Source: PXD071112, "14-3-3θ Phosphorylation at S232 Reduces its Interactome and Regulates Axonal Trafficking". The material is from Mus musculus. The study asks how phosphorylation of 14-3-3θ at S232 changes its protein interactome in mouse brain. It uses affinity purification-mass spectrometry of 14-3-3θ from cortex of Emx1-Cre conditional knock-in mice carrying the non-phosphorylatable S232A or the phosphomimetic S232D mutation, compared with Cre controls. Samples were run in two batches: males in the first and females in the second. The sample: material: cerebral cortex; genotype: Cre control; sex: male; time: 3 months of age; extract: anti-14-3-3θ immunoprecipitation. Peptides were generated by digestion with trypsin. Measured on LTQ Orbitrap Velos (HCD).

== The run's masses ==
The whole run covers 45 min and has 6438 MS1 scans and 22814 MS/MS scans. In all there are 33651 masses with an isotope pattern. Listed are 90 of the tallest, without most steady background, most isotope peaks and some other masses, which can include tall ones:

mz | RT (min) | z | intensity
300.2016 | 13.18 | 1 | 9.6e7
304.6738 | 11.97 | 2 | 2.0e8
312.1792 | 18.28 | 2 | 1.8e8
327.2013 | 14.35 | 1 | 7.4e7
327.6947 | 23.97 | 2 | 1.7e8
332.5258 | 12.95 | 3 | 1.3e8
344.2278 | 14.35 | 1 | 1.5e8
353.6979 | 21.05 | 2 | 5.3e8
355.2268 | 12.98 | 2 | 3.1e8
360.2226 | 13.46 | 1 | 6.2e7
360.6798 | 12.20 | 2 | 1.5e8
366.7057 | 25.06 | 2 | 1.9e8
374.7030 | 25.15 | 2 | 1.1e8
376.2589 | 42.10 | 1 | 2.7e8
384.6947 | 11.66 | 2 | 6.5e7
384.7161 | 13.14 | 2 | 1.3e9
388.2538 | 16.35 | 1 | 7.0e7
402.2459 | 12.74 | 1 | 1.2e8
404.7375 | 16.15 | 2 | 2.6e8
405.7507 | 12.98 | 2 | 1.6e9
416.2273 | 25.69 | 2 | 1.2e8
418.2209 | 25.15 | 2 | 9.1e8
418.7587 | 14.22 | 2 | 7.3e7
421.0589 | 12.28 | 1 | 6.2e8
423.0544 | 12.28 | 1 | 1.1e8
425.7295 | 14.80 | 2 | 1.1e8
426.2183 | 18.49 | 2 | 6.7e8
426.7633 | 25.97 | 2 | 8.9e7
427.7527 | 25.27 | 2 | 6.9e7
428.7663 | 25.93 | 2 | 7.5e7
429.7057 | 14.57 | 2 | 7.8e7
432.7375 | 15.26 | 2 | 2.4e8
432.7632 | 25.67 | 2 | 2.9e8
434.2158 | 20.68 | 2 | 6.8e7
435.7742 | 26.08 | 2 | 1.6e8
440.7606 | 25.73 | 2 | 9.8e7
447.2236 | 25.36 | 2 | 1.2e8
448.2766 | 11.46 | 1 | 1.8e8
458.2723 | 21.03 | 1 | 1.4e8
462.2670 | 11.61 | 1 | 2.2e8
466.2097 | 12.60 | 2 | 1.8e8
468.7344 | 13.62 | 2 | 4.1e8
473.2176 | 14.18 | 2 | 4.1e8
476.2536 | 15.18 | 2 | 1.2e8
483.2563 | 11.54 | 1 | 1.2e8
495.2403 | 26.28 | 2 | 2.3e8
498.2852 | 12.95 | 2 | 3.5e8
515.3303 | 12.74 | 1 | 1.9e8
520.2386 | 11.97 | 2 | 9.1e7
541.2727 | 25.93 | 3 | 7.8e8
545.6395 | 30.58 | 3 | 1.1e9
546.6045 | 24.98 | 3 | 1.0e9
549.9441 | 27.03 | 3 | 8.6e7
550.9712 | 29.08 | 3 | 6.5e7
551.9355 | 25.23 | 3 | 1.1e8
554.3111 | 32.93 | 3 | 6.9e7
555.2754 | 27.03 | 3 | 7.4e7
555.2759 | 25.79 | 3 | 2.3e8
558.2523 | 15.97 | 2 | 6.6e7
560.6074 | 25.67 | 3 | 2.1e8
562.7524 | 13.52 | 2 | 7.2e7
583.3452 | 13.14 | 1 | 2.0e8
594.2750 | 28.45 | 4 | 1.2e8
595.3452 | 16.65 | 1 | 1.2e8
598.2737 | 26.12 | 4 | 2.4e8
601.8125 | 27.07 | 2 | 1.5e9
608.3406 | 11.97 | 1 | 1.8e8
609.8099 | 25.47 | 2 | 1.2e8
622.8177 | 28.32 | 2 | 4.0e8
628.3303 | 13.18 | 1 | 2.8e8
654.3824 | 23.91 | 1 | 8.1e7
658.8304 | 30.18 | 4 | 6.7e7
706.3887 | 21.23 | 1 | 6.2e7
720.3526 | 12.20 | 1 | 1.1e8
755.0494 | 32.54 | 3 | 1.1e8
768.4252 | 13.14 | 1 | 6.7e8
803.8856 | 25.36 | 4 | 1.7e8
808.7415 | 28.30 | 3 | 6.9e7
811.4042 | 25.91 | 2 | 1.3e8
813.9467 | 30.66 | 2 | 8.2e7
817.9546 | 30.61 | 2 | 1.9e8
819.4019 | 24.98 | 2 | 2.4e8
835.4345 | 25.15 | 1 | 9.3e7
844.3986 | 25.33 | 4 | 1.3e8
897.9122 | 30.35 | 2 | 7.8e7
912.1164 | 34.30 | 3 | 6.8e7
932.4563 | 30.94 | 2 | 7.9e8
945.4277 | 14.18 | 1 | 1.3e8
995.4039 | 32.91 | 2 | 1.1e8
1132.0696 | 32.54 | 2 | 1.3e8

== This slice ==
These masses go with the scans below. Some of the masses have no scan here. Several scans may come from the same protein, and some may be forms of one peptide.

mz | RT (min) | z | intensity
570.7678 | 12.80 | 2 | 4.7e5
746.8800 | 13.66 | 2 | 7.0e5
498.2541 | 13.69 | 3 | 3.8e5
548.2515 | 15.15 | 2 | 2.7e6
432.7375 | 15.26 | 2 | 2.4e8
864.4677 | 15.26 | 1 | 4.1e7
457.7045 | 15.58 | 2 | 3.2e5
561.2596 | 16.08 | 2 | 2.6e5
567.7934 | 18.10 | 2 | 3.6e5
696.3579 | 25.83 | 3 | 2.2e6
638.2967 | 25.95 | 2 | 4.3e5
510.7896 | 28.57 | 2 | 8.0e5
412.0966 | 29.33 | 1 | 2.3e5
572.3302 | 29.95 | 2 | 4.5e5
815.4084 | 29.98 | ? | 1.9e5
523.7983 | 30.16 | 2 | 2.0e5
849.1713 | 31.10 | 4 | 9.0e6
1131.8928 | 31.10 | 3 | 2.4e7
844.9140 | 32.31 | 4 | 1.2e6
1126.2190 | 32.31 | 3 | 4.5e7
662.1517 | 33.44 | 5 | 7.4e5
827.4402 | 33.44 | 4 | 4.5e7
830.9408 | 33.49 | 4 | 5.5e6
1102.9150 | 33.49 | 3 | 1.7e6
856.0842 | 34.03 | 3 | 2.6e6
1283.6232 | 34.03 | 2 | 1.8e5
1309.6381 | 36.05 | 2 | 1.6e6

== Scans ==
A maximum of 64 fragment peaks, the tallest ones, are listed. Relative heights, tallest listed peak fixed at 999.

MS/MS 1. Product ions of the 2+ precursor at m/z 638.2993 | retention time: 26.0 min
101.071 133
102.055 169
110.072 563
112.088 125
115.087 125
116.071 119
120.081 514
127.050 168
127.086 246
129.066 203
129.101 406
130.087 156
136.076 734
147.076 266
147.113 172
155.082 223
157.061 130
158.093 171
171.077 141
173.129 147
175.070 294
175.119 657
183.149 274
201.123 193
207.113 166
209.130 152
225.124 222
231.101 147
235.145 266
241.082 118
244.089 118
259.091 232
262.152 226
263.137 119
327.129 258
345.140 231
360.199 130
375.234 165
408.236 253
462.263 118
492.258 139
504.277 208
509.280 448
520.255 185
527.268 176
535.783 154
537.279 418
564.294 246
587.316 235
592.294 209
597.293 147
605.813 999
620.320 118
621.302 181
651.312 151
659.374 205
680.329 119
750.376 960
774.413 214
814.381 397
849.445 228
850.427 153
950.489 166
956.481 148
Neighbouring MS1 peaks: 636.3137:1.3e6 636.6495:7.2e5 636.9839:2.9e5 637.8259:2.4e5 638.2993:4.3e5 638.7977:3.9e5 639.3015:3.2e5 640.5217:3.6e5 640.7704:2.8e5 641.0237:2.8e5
Fragment matches:
750.376,y6-CH4SO
136.076,immonium Y
175.119,y1
814.381,y6
175.070,b2
147.076,a2
587.316,y5-CH4SO
345.140,b4-H2O
849.445,y7-CH4SO
262.152,y2
504.277,y4
158.093,y1-NH3
102.055,immonium E
950.489,y8-CH4SO
375.234,y3
651.312,y5
157.061,b2-H2O
112.088,immonium R-NH3
244.089,b3-H2O
Proposed peptide: SSSTVYM[+15.9949]ELSR (prob. 0.99)
From: Immunoglobulin heavy variable 1-62-2 (Ighv1-62-2, A0A0A6YXZ4)

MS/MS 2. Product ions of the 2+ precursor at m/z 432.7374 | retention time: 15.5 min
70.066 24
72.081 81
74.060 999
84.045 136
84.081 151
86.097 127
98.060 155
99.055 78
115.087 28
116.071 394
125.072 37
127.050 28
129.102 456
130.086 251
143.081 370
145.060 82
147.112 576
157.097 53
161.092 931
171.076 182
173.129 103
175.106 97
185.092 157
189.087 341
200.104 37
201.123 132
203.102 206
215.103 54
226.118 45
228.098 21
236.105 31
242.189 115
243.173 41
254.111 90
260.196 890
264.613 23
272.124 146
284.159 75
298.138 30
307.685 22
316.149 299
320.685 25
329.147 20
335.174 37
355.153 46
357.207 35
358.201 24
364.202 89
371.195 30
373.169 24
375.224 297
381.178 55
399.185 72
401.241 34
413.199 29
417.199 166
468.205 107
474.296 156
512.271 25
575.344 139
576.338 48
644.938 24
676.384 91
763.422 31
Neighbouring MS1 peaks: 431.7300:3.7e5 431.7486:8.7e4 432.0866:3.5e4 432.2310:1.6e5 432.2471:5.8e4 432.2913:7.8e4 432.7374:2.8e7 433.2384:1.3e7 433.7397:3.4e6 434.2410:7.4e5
Fragment matches:
74.060,a1
161.092,a2
260.196,y2
147.112,y1
129.102,y1-H2O
189.087,b2
316.149,int TVD
375.224,y3
130.086,y1-NH3
203.102,int TT
171.076,b2-H2O
417.199,int TTVD
185.092,int TT-H2O
474.296,y4
84.081,immonium K-NH3
272.124,b3-H2O
575.344,y5
201.123,int TV
86.097,immonium L/I
173.129,int TV-CO
175.106,int TT-CO
676.384,y6
72.081,immonium V
215.103,int VD
243.173,y2-NH3
357.207,y3-H2O
763.422,y7
298.138,int TVD-H2O
373.169,b4-H2O
358.201,y3-NH3
Proposed peptide: TSTTVDLK (prob. 0.99)

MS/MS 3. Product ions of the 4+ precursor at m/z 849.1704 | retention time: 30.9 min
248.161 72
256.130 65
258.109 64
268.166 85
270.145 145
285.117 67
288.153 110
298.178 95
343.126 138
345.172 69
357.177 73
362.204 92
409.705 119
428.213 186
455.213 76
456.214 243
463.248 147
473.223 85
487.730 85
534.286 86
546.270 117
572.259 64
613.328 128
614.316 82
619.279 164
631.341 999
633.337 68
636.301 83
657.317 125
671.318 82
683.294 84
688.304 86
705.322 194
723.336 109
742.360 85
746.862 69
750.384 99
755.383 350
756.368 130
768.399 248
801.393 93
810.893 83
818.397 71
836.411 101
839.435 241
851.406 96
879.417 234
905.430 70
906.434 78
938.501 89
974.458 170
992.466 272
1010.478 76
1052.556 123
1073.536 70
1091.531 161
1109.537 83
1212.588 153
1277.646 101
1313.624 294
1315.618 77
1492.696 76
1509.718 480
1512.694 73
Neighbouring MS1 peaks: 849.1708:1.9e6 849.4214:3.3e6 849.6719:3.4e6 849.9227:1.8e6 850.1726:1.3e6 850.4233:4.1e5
Fragment matches:
631.341,y6
755.383,y14++
1313.624,y12
992.466,b10-H2O
768.399,y7
456.214,b5-NH3
839.435,y8
705.322,b7-H2O
619.279,b6-NH3
1091.531,b11-H2O
1212.588,y11
463.248,y4
270.145,int PAT
343.126,b4-NH3
613.328,y6-H2O
657.317,y12++
1052.556,y10
288.153,int SLS
723.336,b7
836.411,b8
1277.646,b13-H2O
750.384,y7-H2O
298.178,int PVT
362.204,y3
938.501,y9
534.286,y5
636.301,b6
810.893,y15-NH3++
1109.537,b11
671.318,int PVTC[+57.0215]NV
614.316,y6-NH3
906.434,y17++
1492.696,y14-NH3
1010.478,b10
248.161,y2
818.397,b8-H2O
905.430,b9-H2O
345.172,y3-NH3
746.862,y14-NH3++
285.117,b3-H2O
Proposed peptide: QSSGLYSLSSVVSVTSSSQPVTC[+57.0215]NVAHPATNTK (prob. 0.99)

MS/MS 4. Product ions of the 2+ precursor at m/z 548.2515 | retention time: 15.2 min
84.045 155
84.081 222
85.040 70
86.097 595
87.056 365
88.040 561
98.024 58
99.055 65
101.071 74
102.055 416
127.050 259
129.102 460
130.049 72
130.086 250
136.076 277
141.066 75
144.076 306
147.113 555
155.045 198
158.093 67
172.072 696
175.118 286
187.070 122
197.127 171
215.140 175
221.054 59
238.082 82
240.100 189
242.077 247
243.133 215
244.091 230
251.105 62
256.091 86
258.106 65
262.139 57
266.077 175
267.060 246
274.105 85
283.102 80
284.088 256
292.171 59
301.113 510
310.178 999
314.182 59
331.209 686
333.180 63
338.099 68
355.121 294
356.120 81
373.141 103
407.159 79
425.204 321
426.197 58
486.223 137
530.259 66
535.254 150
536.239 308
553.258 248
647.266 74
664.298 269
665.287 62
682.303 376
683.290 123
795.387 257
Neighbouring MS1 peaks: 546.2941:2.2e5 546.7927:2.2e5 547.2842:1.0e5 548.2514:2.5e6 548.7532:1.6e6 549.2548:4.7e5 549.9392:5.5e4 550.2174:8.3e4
Fragment matches:
310.178,y2
172.072,b2
86.097,immonium L/I
88.040,immonium D
147.113,y1
301.113,b3
129.102,y1-H2O
102.055,immonium E
682.303,y5
87.056,a1
425.204,y3
536.239,y4-NH3
144.076,a2
136.076,immonium Y
664.298,y5-H2O
795.387,y6
284.088,b3-NH3
130.086,y1-NH3
553.258,y4
244.091,int QD
84.081,immonium K-NH3
243.133,int EL
155.045,b2-NH3
240.100,int EQ-H2O
215.140,int EL-CO
84.045,immonium E-H2O
535.254,y4-H2O
486.223,int LEQD
187.070,int GE
283.102,b3-H2O
407.159,int QDY
101.071,immonium Q
258.106,int EQ
665.287,y5-NH3
Proposed peptide: NGELEQDYK (prob. 0.99)
From: Ig gamma-3 chain C region (P03987)

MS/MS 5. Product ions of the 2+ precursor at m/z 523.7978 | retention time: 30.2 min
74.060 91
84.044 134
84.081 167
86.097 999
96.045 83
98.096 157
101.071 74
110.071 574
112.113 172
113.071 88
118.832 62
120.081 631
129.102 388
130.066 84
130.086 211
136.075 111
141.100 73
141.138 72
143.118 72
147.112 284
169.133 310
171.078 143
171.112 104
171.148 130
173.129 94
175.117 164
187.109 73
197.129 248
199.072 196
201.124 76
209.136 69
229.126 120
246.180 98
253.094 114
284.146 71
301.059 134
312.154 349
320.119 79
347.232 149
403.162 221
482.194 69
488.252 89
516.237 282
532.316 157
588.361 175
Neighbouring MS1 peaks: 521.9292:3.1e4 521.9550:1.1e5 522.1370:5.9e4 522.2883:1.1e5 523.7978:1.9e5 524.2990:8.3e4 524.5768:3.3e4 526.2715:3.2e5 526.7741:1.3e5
Fragment matches:
86.097,immonium L/I
120.081,immonium F
129.102,y1-H2O
312.154,b3
169.133,a2
147.112,y1
516.237,b5
197.129,b2
130.086,y1-NH3
588.361,y6
112.113,a1
84.081,immonium K-NH3
347.232,y3
171.112,int GL
246.180,y2
173.129,int TV-CO
74.060,immonium T
488.252,a5
201.124,int TV
143.118,int GL-CO
Proposed peptide: [+26.0157]-IGDFGLATVK (prob. 0.85)
From: Serine/threonine-protein kinase B-raf (Braf, P28028) (or a close relative)

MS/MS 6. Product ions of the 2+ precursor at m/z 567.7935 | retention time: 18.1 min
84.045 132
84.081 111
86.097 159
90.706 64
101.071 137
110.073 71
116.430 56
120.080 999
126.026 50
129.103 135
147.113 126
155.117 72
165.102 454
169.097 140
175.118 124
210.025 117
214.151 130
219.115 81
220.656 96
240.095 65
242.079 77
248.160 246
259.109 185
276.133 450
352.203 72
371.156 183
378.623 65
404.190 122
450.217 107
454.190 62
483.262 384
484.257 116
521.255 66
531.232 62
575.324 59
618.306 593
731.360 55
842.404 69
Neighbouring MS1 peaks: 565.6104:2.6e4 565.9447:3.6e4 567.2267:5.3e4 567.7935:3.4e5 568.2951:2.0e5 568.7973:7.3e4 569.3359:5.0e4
Fragment matches:
120.080,immonium F
618.306,y6
276.133,b2
248.160,y2
259.109,b2-NH3
371.156,int PASD
86.097,immonium L/I
169.097,int PA
101.071,immonium Q
129.103,y1-H2O
84.045,immonium Q-NH3
147.113,y1
404.190,b3
84.081,immonium K-NH3
450.217,y4
521.255,y5
Proposed peptide: FQQIPASDTK (prob. 0.99)
From: Regulator of G-protein signaling 14 (Rgs14, P97492)

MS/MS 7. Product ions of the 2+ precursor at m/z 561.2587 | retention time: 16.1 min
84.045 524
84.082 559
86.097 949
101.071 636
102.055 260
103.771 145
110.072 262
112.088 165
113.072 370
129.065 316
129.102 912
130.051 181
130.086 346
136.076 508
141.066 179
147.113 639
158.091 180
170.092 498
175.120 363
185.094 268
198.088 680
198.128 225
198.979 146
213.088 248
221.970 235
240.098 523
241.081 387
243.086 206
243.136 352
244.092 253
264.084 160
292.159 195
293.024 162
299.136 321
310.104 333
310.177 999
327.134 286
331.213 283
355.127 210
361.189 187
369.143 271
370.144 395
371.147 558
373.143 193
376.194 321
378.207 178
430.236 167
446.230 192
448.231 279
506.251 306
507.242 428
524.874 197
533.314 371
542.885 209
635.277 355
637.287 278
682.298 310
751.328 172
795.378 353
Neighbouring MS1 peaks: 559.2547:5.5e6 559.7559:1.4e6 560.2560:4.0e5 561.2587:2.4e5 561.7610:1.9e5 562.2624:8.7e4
Relative to scan 4, the neutral mass is about 26.01 Da heavier. Recurring here: that scan's y1, y2, y5 and y6. Shifted by that mass: scan 4's b2 to 198.088, b3 to 327.134.
Fragment matches:
310.177,y2
86.097,immonium L/I
129.102,y1-H2O
198.088,b2
147.113,y1
101.071,immonium Q
84.082,immonium K-NH3
84.045,immonium E-H2O
136.076,immonium Y
170.092,a2
113.072,a1
795.378,y6
130.086,y1-NH3
310.104,b3-NH3
299.136,a3
682.298,y5
327.134,b3
102.055,immonium E
141.066,b1
Proposed peptide: [+26.0157]-NGELEQDYK (prob. 0.75)
From: Ig gamma-3 chain C region (P03987), if the peptide is right

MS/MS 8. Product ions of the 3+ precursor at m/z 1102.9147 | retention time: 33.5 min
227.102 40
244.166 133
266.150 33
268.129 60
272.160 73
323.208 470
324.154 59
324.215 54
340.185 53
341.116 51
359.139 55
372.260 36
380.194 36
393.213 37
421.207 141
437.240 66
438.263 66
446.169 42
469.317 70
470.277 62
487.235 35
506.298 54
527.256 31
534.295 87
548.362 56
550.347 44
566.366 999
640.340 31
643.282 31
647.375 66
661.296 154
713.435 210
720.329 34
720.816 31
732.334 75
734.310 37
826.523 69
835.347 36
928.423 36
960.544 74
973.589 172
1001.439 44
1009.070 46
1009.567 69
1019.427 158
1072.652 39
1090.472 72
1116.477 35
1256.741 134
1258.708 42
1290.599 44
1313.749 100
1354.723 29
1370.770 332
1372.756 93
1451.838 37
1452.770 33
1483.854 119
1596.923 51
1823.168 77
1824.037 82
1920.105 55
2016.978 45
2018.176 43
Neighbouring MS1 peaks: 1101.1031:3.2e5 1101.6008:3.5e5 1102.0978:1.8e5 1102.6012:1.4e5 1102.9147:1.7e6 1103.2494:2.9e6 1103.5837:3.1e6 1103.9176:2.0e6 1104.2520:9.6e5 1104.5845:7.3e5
Fragment matches:
566.366,y5
323.208,int PPK
1370.770,y13
713.435,y6
973.589,y8
661.296,int PSTC[+57.0215]SK
421.207,int PPPE
1256.741,y11
244.166,y2
1483.854,y14
1313.749,y12
534.295,int PPPEL
960.544,y18++
272.160,b3
469.317,y4
1009.567,y19++ M+1
826.523,y7
647.375,int PPPELL
437.240,int PPEL
470.277,int FPPK
324.154,int PPE
1920.105,y18
359.139,int PTC[+57.0215]
340.185,int PEL
1596.923,y15
1009.070,y19++
1290.599,b12
446.169,int PSTC[+57.0215]
227.102,int PE
1072.652,y9
372.260,y3
487.235,int KPTC[+57.0215]
Proposed peptide: TVAPSTC[+57.0215]SKPTC[+57.0215]PPPELLGGPSVFIFPPKPK (prob. 0.99)

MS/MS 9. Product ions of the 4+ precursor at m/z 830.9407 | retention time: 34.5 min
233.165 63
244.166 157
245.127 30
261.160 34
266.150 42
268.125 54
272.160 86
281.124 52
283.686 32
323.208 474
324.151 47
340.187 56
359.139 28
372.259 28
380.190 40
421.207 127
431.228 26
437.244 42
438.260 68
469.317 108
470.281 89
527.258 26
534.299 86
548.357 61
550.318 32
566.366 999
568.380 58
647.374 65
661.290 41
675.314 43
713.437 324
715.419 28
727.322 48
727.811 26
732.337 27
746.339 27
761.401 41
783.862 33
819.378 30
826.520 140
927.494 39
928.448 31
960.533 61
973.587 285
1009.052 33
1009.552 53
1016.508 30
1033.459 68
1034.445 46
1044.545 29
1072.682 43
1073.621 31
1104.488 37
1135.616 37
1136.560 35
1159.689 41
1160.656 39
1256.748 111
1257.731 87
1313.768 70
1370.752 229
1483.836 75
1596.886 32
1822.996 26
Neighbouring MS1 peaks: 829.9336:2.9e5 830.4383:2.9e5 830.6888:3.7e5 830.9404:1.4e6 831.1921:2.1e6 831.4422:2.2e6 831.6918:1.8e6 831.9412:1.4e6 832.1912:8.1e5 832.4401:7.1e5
Fragment matches:
566.366,y5
323.208,int PPK
713.437,y6
973.587,y8
244.166,y2
826.520,y7
421.207,int PPPE
1256.748,y11
469.317,y4
470.281,int FPPK
272.160,b3
1313.768,y12
647.374,int PPPELL
233.165,int FI-CO
340.187,int PEL
675.314,int PSTC[+71.0371]SK
1159.689,y10
261.160,int FI
283.686,y5++
928.448,b9-H2O
245.127,int FP
359.139,int PTC[+57.0215]
372.259,y3
431.228,int PSVF
Proposed peptide: TVAPSTC[+71.0371]SKPTC[+57.0215]PPPELLGGPSVFIFPPKPK (prob. 0.30)

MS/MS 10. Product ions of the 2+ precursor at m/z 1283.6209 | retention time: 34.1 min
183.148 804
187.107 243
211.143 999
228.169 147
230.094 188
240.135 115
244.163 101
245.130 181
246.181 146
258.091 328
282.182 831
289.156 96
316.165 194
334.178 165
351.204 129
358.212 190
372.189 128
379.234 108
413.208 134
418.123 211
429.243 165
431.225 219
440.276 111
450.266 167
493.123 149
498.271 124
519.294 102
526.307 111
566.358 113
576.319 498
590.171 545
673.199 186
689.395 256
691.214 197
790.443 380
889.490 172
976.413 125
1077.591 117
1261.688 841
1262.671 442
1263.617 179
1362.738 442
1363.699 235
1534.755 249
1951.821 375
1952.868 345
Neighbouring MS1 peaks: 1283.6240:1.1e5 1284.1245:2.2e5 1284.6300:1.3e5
Fragment matches:
1261.688,y12
282.182,int PLA
590.171,int PC[+57.0215]C[+57.0215]GD
576.319,y5
1362.738,y13
790.443,y7
689.395,y6
1534.755,y15
187.107,b2
431.225,b4
418.123,int PC[+57.0215]C[+57.0215]
691.214,int PC[+57.0215]C[+57.0215]GDT
316.165,b3-H2O
358.212,int FPL
334.178,b3
228.169,y2-H2O
246.181,y2
1077.591,y10
526.307,b5-H2O
379.234,int PLAP
519.294,y4
Proposed peptide: SVFPLAPC[+57.0215]C[+57.0215]GDTPSSTVTLGC[+57.0215]LVK (prob. 0.99)

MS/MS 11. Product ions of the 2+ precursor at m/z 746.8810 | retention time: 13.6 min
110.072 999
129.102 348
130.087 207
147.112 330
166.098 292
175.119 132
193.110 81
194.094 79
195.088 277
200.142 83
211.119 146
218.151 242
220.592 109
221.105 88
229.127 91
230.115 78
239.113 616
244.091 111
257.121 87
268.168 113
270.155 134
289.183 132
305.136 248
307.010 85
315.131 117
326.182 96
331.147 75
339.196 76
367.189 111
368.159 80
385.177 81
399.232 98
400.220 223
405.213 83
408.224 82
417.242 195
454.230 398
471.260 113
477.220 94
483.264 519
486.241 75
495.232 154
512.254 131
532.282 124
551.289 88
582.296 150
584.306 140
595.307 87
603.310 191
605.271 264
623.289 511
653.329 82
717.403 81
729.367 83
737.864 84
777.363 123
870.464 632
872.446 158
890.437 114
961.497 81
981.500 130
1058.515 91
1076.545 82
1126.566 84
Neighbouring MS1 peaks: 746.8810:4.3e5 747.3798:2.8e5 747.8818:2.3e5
Fragment matches:
110.072,immonium H
870.464,y9
239.113,b2
623.289,b6
454.230,int PGLAD
129.102,y1-H2O
147.112,y1
605.271,b6-H2O
218.151,y2
400.220,y4-NH3
130.087,y1-NH3
417.242,y4
603.310,y6
872.446,b9-H2O
495.232,b5
211.119,a2
289.183,y3
981.500,y10-NH3
532.282,y5
777.363,b8
315.131,int ADQ
890.437,b9
244.091,int DQ
399.232,y4-H2O
477.220,b5-H2O
1058.515,b11-H2O
221.105,b2-H2O
1126.566,y12
737.864,prec-H2O++
961.497,b10
230.115,int TQ
Proposed peptide: HTQGAQPGLADQAAK (prob. 0.99)
From: SRC kinase signaling inhibitor 1 (Srcin1, Q9QWI6)

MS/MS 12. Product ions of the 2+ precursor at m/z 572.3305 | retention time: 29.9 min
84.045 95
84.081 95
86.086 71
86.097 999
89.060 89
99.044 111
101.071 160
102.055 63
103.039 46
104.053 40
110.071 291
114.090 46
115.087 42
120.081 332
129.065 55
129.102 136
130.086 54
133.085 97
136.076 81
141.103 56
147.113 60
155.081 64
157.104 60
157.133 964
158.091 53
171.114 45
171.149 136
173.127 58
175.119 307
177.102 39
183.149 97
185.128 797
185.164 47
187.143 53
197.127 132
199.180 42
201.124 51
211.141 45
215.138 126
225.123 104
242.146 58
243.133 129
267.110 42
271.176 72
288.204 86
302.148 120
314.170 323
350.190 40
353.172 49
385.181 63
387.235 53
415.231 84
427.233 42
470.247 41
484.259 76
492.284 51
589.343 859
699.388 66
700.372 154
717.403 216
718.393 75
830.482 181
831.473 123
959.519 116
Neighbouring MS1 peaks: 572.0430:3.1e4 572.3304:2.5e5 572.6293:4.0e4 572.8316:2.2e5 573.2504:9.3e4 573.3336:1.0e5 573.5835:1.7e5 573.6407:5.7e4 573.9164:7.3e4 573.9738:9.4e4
Fragment matches:
86.097,immonium L/I
157.133,a2
589.343,y5
185.128,b2
120.081,immonium F
314.170,b3
175.119,y1
717.403,y6
830.482,y7
101.071,immonium Q
700.372,y6-NH3
243.133,int LE
215.138,int LE-CO
302.148,int PGF
959.519,y8
225.123,int LE-H2O
84.045,immonium E-H2O
288.204,y2
415.231,int PGFI
271.176,y2-NH3
155.081,int PG
102.055,immonium E
158.091,y1-NH3
Proposed peptide: ALEIQPGFIR (prob. 0.99)
From: PEX5-related protein (Pex5l, Q8C437)

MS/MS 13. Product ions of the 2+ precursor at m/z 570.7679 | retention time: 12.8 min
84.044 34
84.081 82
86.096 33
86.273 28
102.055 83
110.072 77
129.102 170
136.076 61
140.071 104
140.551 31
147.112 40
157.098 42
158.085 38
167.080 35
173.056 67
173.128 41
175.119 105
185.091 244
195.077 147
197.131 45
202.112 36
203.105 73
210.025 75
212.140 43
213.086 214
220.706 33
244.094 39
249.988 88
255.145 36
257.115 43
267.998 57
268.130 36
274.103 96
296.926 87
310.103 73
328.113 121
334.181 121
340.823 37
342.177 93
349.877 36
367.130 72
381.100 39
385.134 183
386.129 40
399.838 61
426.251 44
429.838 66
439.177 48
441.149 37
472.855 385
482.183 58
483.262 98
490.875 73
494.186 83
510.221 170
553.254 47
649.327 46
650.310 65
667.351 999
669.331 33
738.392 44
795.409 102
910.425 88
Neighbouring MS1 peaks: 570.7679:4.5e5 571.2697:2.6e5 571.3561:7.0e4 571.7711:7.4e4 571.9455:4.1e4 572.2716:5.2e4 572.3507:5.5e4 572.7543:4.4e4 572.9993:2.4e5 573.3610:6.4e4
Fragment matches:
667.351,y7
213.086,b2-H2O
385.134,b4-H2O
328.113,b3-H2O
334.181,y7++
175.119,y1
795.409,y9
483.262,y5
274.103,int TDG
910.425,y10
102.055,a1
203.105,a2
426.251,y4
738.392,y8
244.094,int DGA
255.145,y2-NH3
84.044,immonium E-H2O
Proposed peptide: ETDGAPSGPGPR (prob. 0.99)
From: Centriole, cilia and spindle-associated protein (Ccsap, Q8QZT2)

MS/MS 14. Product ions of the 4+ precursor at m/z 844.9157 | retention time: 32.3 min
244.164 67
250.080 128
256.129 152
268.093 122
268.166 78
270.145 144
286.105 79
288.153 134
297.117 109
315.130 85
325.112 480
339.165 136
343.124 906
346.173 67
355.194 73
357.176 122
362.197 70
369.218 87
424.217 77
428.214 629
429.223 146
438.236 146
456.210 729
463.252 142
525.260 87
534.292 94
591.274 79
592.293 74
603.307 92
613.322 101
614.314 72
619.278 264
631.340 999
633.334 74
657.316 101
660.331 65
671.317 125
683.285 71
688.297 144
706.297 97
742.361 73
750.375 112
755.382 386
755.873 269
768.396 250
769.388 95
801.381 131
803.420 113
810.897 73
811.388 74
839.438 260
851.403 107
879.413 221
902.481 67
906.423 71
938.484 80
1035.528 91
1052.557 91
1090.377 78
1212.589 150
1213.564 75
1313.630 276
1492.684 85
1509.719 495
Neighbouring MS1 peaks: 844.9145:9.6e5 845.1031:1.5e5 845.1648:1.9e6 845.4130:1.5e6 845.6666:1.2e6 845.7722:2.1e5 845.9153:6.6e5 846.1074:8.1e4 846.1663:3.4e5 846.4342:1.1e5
Relative to scan 3, the neutral mass is about 17.02 Da lighter. Shared peaks include that scan's y6, y7, y8, y10, y11, y12, y12++ and y14++. Shifted by that mass: that scan's b6 to 619.278.
Fragment matches:
631.340,y6
343.124,b4
456.210,b5
428.214,a5
1509.719,y14
325.112,b4-H2O
755.382,y14++
1313.630,y12
619.278,b6
839.438,y8
768.396,y7
1212.589,y11
270.145,int PAT
688.297,b7-H2O
463.252,y4
288.153,int SLS
801.381,b8-H2O
671.317,int PVTC[+57.0215]NV
268.093,b3-H2O
750.375,y7-H2O
657.316,y12++
613.322,y6-H2O
706.297,b7
534.292,y5
1052.557,y10
1035.528,y10-NH3
315.130,a4
286.105,b3
591.274,a6
810.897,y15-NH3++
614.314,y6-NH3
906.423,b9
362.197,y3
Proposed peptide: [-17.0265]-QSSGLYSLSSVVSVTSSSQPVTC[+57.0215]NVAHPATNTK (prob. 0.99)

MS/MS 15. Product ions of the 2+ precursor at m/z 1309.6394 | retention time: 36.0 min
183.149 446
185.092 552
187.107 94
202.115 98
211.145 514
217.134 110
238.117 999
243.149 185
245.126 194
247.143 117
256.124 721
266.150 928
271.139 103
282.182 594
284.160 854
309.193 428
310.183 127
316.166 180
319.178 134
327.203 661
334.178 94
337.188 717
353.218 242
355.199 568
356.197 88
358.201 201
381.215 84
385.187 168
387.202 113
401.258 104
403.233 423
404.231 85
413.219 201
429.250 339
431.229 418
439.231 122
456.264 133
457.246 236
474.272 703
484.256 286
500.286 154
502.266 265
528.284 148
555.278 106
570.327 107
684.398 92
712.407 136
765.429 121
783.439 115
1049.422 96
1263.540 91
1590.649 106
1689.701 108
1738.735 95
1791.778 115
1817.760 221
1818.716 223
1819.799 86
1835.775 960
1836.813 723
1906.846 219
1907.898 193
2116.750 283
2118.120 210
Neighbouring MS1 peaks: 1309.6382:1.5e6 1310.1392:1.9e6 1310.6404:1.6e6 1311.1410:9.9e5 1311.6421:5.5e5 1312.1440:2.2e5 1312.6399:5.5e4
Fragment matches:
211.145,b2-NH3
387.202,y4-NH3
1819.799,y14
404.231,y4
Proposed peptide: VKPASAENPWLTEYM[+15.9949]RC[+57.0215]YSARA selected as M+2 (prob. 0.45); alternatively VKPASAENPW[+15.9949]LTEYMRC[+57.0215]YSARA selected as M+2 (prob. 0.10); alternatively FVYRINRSPMC[+57.0215]EYMINFIHK (prob. 0.05)
From: Centriole, cilia and spindle-associated protein (Ccsap, Q8QZT2), if the peptide is right

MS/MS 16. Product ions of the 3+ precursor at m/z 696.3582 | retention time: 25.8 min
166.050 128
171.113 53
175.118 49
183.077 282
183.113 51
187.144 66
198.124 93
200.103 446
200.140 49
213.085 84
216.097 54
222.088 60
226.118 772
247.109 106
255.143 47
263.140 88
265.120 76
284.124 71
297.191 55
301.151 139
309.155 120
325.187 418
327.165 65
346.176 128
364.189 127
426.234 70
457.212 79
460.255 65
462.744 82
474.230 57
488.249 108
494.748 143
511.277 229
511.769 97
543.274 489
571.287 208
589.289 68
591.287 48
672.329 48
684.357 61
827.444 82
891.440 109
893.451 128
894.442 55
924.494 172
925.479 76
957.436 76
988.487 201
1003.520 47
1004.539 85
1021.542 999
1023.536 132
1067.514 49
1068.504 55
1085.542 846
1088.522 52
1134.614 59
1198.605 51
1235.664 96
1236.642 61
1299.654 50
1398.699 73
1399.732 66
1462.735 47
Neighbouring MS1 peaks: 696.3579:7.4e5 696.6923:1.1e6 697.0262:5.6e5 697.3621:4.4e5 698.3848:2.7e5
Fragment matches:
1021.542,y9-CH4SO
1085.542,y9
543.274,y9++
200.103,b2
325.187,int PQV
183.077,b2-NH3
511.277,y9-CH4SO++
988.487,y8
924.494,y8-CH4SO
494.748,y8++
301.151,b3
346.176,int VYT-H2O
364.189,int VYT
309.155,int QTP-H2O
891.440,y7
488.249,int PQVY
284.124,b3-NH3
426.234,int TPQV
327.165,int QTP
1462.735,y12
Proposed peptide: AQTPQVYTIPPPREQM[+15.9949]SK (prob. 0.90)
From: Ig gamma-3 chain C region (P03987)

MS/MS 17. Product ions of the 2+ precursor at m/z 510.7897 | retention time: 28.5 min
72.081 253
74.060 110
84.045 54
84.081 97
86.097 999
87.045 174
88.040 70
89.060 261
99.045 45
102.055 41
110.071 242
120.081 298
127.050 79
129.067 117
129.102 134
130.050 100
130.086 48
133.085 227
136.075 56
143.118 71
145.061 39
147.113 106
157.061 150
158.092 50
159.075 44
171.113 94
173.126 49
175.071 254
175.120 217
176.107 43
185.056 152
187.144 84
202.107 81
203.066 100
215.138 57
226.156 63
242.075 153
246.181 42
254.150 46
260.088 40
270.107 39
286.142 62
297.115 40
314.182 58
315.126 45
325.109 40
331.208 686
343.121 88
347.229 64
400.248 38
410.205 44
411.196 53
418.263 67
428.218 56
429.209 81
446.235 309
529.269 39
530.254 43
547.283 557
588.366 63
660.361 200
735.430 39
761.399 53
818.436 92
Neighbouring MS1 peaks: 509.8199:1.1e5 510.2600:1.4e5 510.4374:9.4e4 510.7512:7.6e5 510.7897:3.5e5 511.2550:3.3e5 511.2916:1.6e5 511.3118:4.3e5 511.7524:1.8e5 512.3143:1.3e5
Compared with scan 5, this peptide measures about 26.02 Da lighter. Shared peaks include that scan's y1, y2, y3 and y6. Shifted by that mass: that scan's b2 to 171.113, b3 to 286.142.
Fragment matches:
86.097,immonium L/I
120.081,immonium F
72.081,immonium V
129.102,y1-H2O
74.060,immonium T
147.113,y1
84.081,immonium K-NH3
171.113,b2
143.118,a2
88.040,immonium D
418.263,y4
347.229,y3
588.366,y6
286.142,b3
130.086,y1-NH3
246.181,y2
735.430,y7
400.248,y4-H2O
Proposed peptide: IGDFGLATVK (prob. 0.99)
From: Serine/threonine-protein kinase B-raf (Braf, P28028) (or a close relative)

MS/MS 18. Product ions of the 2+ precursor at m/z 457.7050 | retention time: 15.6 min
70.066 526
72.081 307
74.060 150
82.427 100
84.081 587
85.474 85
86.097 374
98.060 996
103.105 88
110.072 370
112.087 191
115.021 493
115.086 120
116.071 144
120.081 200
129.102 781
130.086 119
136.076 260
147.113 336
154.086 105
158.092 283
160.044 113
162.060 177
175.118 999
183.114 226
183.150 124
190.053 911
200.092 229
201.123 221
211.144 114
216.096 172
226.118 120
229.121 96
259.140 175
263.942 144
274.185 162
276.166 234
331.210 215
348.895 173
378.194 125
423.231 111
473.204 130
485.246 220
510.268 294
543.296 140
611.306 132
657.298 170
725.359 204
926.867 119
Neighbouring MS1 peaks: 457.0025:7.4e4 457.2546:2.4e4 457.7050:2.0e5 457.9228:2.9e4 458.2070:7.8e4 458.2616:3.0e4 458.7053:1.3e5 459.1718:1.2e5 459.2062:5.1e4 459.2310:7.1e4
Fragment matches:
175.118,y1
190.053,b1
510.268,y4
158.092,y1-NH3
276.166,y2
725.359,y6
120.081,immonium F
112.087,immonium R-NH3
162.060,a1
259.140,y2-NH3
74.060,immonium T
611.306,y5
423.231,y3
Proposed peptide: [+42.0106]-M[+15.9949]NTSFTR (prob. 0.99)
From: 2',3'-cyclic-nucleotide 3'-phosphodiesterase (Cnp, P16330)

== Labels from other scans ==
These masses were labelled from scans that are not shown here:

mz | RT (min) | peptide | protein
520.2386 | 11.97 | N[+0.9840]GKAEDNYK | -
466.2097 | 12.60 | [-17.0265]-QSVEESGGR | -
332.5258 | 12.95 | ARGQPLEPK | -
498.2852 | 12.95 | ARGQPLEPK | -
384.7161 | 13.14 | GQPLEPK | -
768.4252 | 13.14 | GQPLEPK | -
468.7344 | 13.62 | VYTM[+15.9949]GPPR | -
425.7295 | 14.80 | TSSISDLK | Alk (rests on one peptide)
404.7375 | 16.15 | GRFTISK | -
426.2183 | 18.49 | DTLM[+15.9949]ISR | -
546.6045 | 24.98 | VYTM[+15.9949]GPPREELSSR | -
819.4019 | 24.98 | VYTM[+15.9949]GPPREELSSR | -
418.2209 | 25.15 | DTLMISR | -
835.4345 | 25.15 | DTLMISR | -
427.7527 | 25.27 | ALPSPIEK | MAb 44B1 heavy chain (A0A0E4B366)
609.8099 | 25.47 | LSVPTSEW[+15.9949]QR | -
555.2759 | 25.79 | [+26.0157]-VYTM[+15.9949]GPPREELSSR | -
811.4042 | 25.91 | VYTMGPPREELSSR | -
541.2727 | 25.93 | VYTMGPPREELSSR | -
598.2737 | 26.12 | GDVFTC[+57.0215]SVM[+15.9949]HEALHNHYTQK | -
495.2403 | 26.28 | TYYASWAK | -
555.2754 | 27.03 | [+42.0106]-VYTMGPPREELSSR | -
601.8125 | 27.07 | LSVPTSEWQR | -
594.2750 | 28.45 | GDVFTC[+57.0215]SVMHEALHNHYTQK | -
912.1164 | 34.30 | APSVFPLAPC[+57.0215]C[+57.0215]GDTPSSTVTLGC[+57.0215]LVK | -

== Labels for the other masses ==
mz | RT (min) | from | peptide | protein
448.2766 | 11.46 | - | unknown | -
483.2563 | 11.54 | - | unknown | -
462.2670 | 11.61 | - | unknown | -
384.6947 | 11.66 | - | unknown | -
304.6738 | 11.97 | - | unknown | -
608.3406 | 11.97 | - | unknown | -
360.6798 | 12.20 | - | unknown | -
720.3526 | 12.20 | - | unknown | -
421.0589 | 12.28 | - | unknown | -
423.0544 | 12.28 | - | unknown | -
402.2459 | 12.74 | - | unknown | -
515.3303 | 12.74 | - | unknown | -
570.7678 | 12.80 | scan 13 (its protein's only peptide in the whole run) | ETDGAPSGPGPR | Ccsap (rests on one peptide)
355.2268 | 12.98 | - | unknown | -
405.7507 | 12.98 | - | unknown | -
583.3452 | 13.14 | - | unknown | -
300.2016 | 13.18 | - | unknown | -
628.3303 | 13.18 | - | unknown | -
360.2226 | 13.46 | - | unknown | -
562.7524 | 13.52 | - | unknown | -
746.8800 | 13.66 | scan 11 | HTQGAQPGLADQAAK | Srcin1
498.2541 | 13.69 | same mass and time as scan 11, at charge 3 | HTQGAQPGLADQAAK | Srcin1
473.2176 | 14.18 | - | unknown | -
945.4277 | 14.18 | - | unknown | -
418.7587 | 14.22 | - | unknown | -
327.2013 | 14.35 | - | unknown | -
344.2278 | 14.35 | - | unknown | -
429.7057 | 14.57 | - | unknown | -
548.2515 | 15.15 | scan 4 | NGELEQDYK | Ig gamma-3 chain C region (P03987)
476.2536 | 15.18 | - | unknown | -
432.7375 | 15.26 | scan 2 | TSTTVDLK | -
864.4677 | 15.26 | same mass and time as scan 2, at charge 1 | TSTTVDLK | -
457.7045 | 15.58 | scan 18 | [+42.0106]-M[+15.9949]NTSFTR | Cnp
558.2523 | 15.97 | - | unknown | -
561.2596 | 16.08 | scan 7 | [+26.0157]-NGELEQDYK (uncertain) | Ig gamma-3 chain C region (P03987), if the peptide is right
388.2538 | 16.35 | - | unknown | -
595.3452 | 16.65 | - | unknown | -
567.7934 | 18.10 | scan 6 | FQQIPASDTK | Rgs14
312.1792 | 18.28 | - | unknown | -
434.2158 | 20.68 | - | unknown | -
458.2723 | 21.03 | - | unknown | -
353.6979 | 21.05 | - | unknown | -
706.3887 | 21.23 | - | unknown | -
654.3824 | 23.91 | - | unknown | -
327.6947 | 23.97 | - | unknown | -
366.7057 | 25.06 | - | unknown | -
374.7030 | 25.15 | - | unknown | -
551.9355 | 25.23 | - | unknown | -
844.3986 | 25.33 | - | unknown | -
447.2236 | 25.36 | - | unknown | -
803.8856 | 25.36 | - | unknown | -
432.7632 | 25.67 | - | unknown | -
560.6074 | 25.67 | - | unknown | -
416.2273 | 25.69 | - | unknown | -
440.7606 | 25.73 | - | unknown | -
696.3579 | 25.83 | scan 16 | AQTPQVYTIPPPREQM[+15.9949]SK | Ig gamma-3 chain C region (P03987)
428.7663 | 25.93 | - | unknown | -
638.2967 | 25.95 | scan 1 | SSSTVYM[+15.9949]ELSR | Ighv1-62-2
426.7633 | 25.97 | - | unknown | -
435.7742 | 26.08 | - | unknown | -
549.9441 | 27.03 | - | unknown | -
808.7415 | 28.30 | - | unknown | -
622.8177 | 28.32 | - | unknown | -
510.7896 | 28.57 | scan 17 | IGDFGLATVK | Braf (or a close relative)
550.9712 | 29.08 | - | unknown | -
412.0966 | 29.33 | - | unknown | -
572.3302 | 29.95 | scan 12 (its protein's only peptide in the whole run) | ALEIQPGFIR | Pex5l (rests on one peptide)
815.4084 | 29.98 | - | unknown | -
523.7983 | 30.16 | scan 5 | [+26.0157]-IGDFGLATVK | Braf (or a close relative)
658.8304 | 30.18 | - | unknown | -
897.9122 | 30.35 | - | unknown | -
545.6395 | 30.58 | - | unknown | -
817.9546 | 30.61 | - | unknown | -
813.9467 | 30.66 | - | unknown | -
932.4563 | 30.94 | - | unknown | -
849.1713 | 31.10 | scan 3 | QSSGLYSLSSVVSVTSSSQPVTC[+57.0215]NVAHPATNTK | -
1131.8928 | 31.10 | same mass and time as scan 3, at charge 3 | QSSGLYSLSSVVSVTSSSQPVTC[+57.0215]NVAHPATNTK | -
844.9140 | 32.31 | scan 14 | [-17.0265]-QSSGLYSLSSVVSVTSSSQPVTC[+57.0215]NVAHPATNTK | -
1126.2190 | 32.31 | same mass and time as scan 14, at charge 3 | [-17.0265]-QSSGLYSLSSVVSVTSSSQPVTC[+57.0215]NVAHPATNTK | -
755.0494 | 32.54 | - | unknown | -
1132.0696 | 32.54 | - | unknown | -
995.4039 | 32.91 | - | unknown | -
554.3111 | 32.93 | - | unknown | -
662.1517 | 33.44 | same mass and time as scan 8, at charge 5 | TVAPSTC[+57.0215]SKPTC[+57.0215]PPPELLGGPSVFIFPPKPK | -
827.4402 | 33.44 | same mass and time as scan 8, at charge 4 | TVAPSTC[+57.0215]SKPTC[+57.0215]PPPELLGGPSVFIFPPKPK | -
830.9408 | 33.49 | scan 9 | TVAPSTC[+71.0371]SKPTC[+57.0215]PPPELLGGPSVFIFPPKPK (only a guess) | -
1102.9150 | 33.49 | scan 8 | TVAPSTC[+57.0215]SKPTC[+57.0215]PPPELLGGPSVFIFPPKPK | -
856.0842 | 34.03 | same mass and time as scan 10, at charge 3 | SVFPLAPC[+57.0215]C[+57.0215]GDTPSSTVTLGC[+57.0215]LVK | -
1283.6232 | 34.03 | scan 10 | SVFPLAPC[+57.0215]C[+57.0215]GDTPSSTVTLGC[+57.0215]LVK | -
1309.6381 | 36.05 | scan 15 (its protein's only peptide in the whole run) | VKPASAENPWLTEYM[+15.9949]RC[+57.0215]YSARA selected as M+2 (only a guess) | Ccsap, if the peptide is right (rests on one peptide)
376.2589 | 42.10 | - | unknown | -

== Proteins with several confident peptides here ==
- Scans 4 and 16: 2 peptides of Ig gamma-3 chain C region (P03987). These scans cover residues 225-242 and 266-274 of its 398 residues. Scan 7 may belong here too.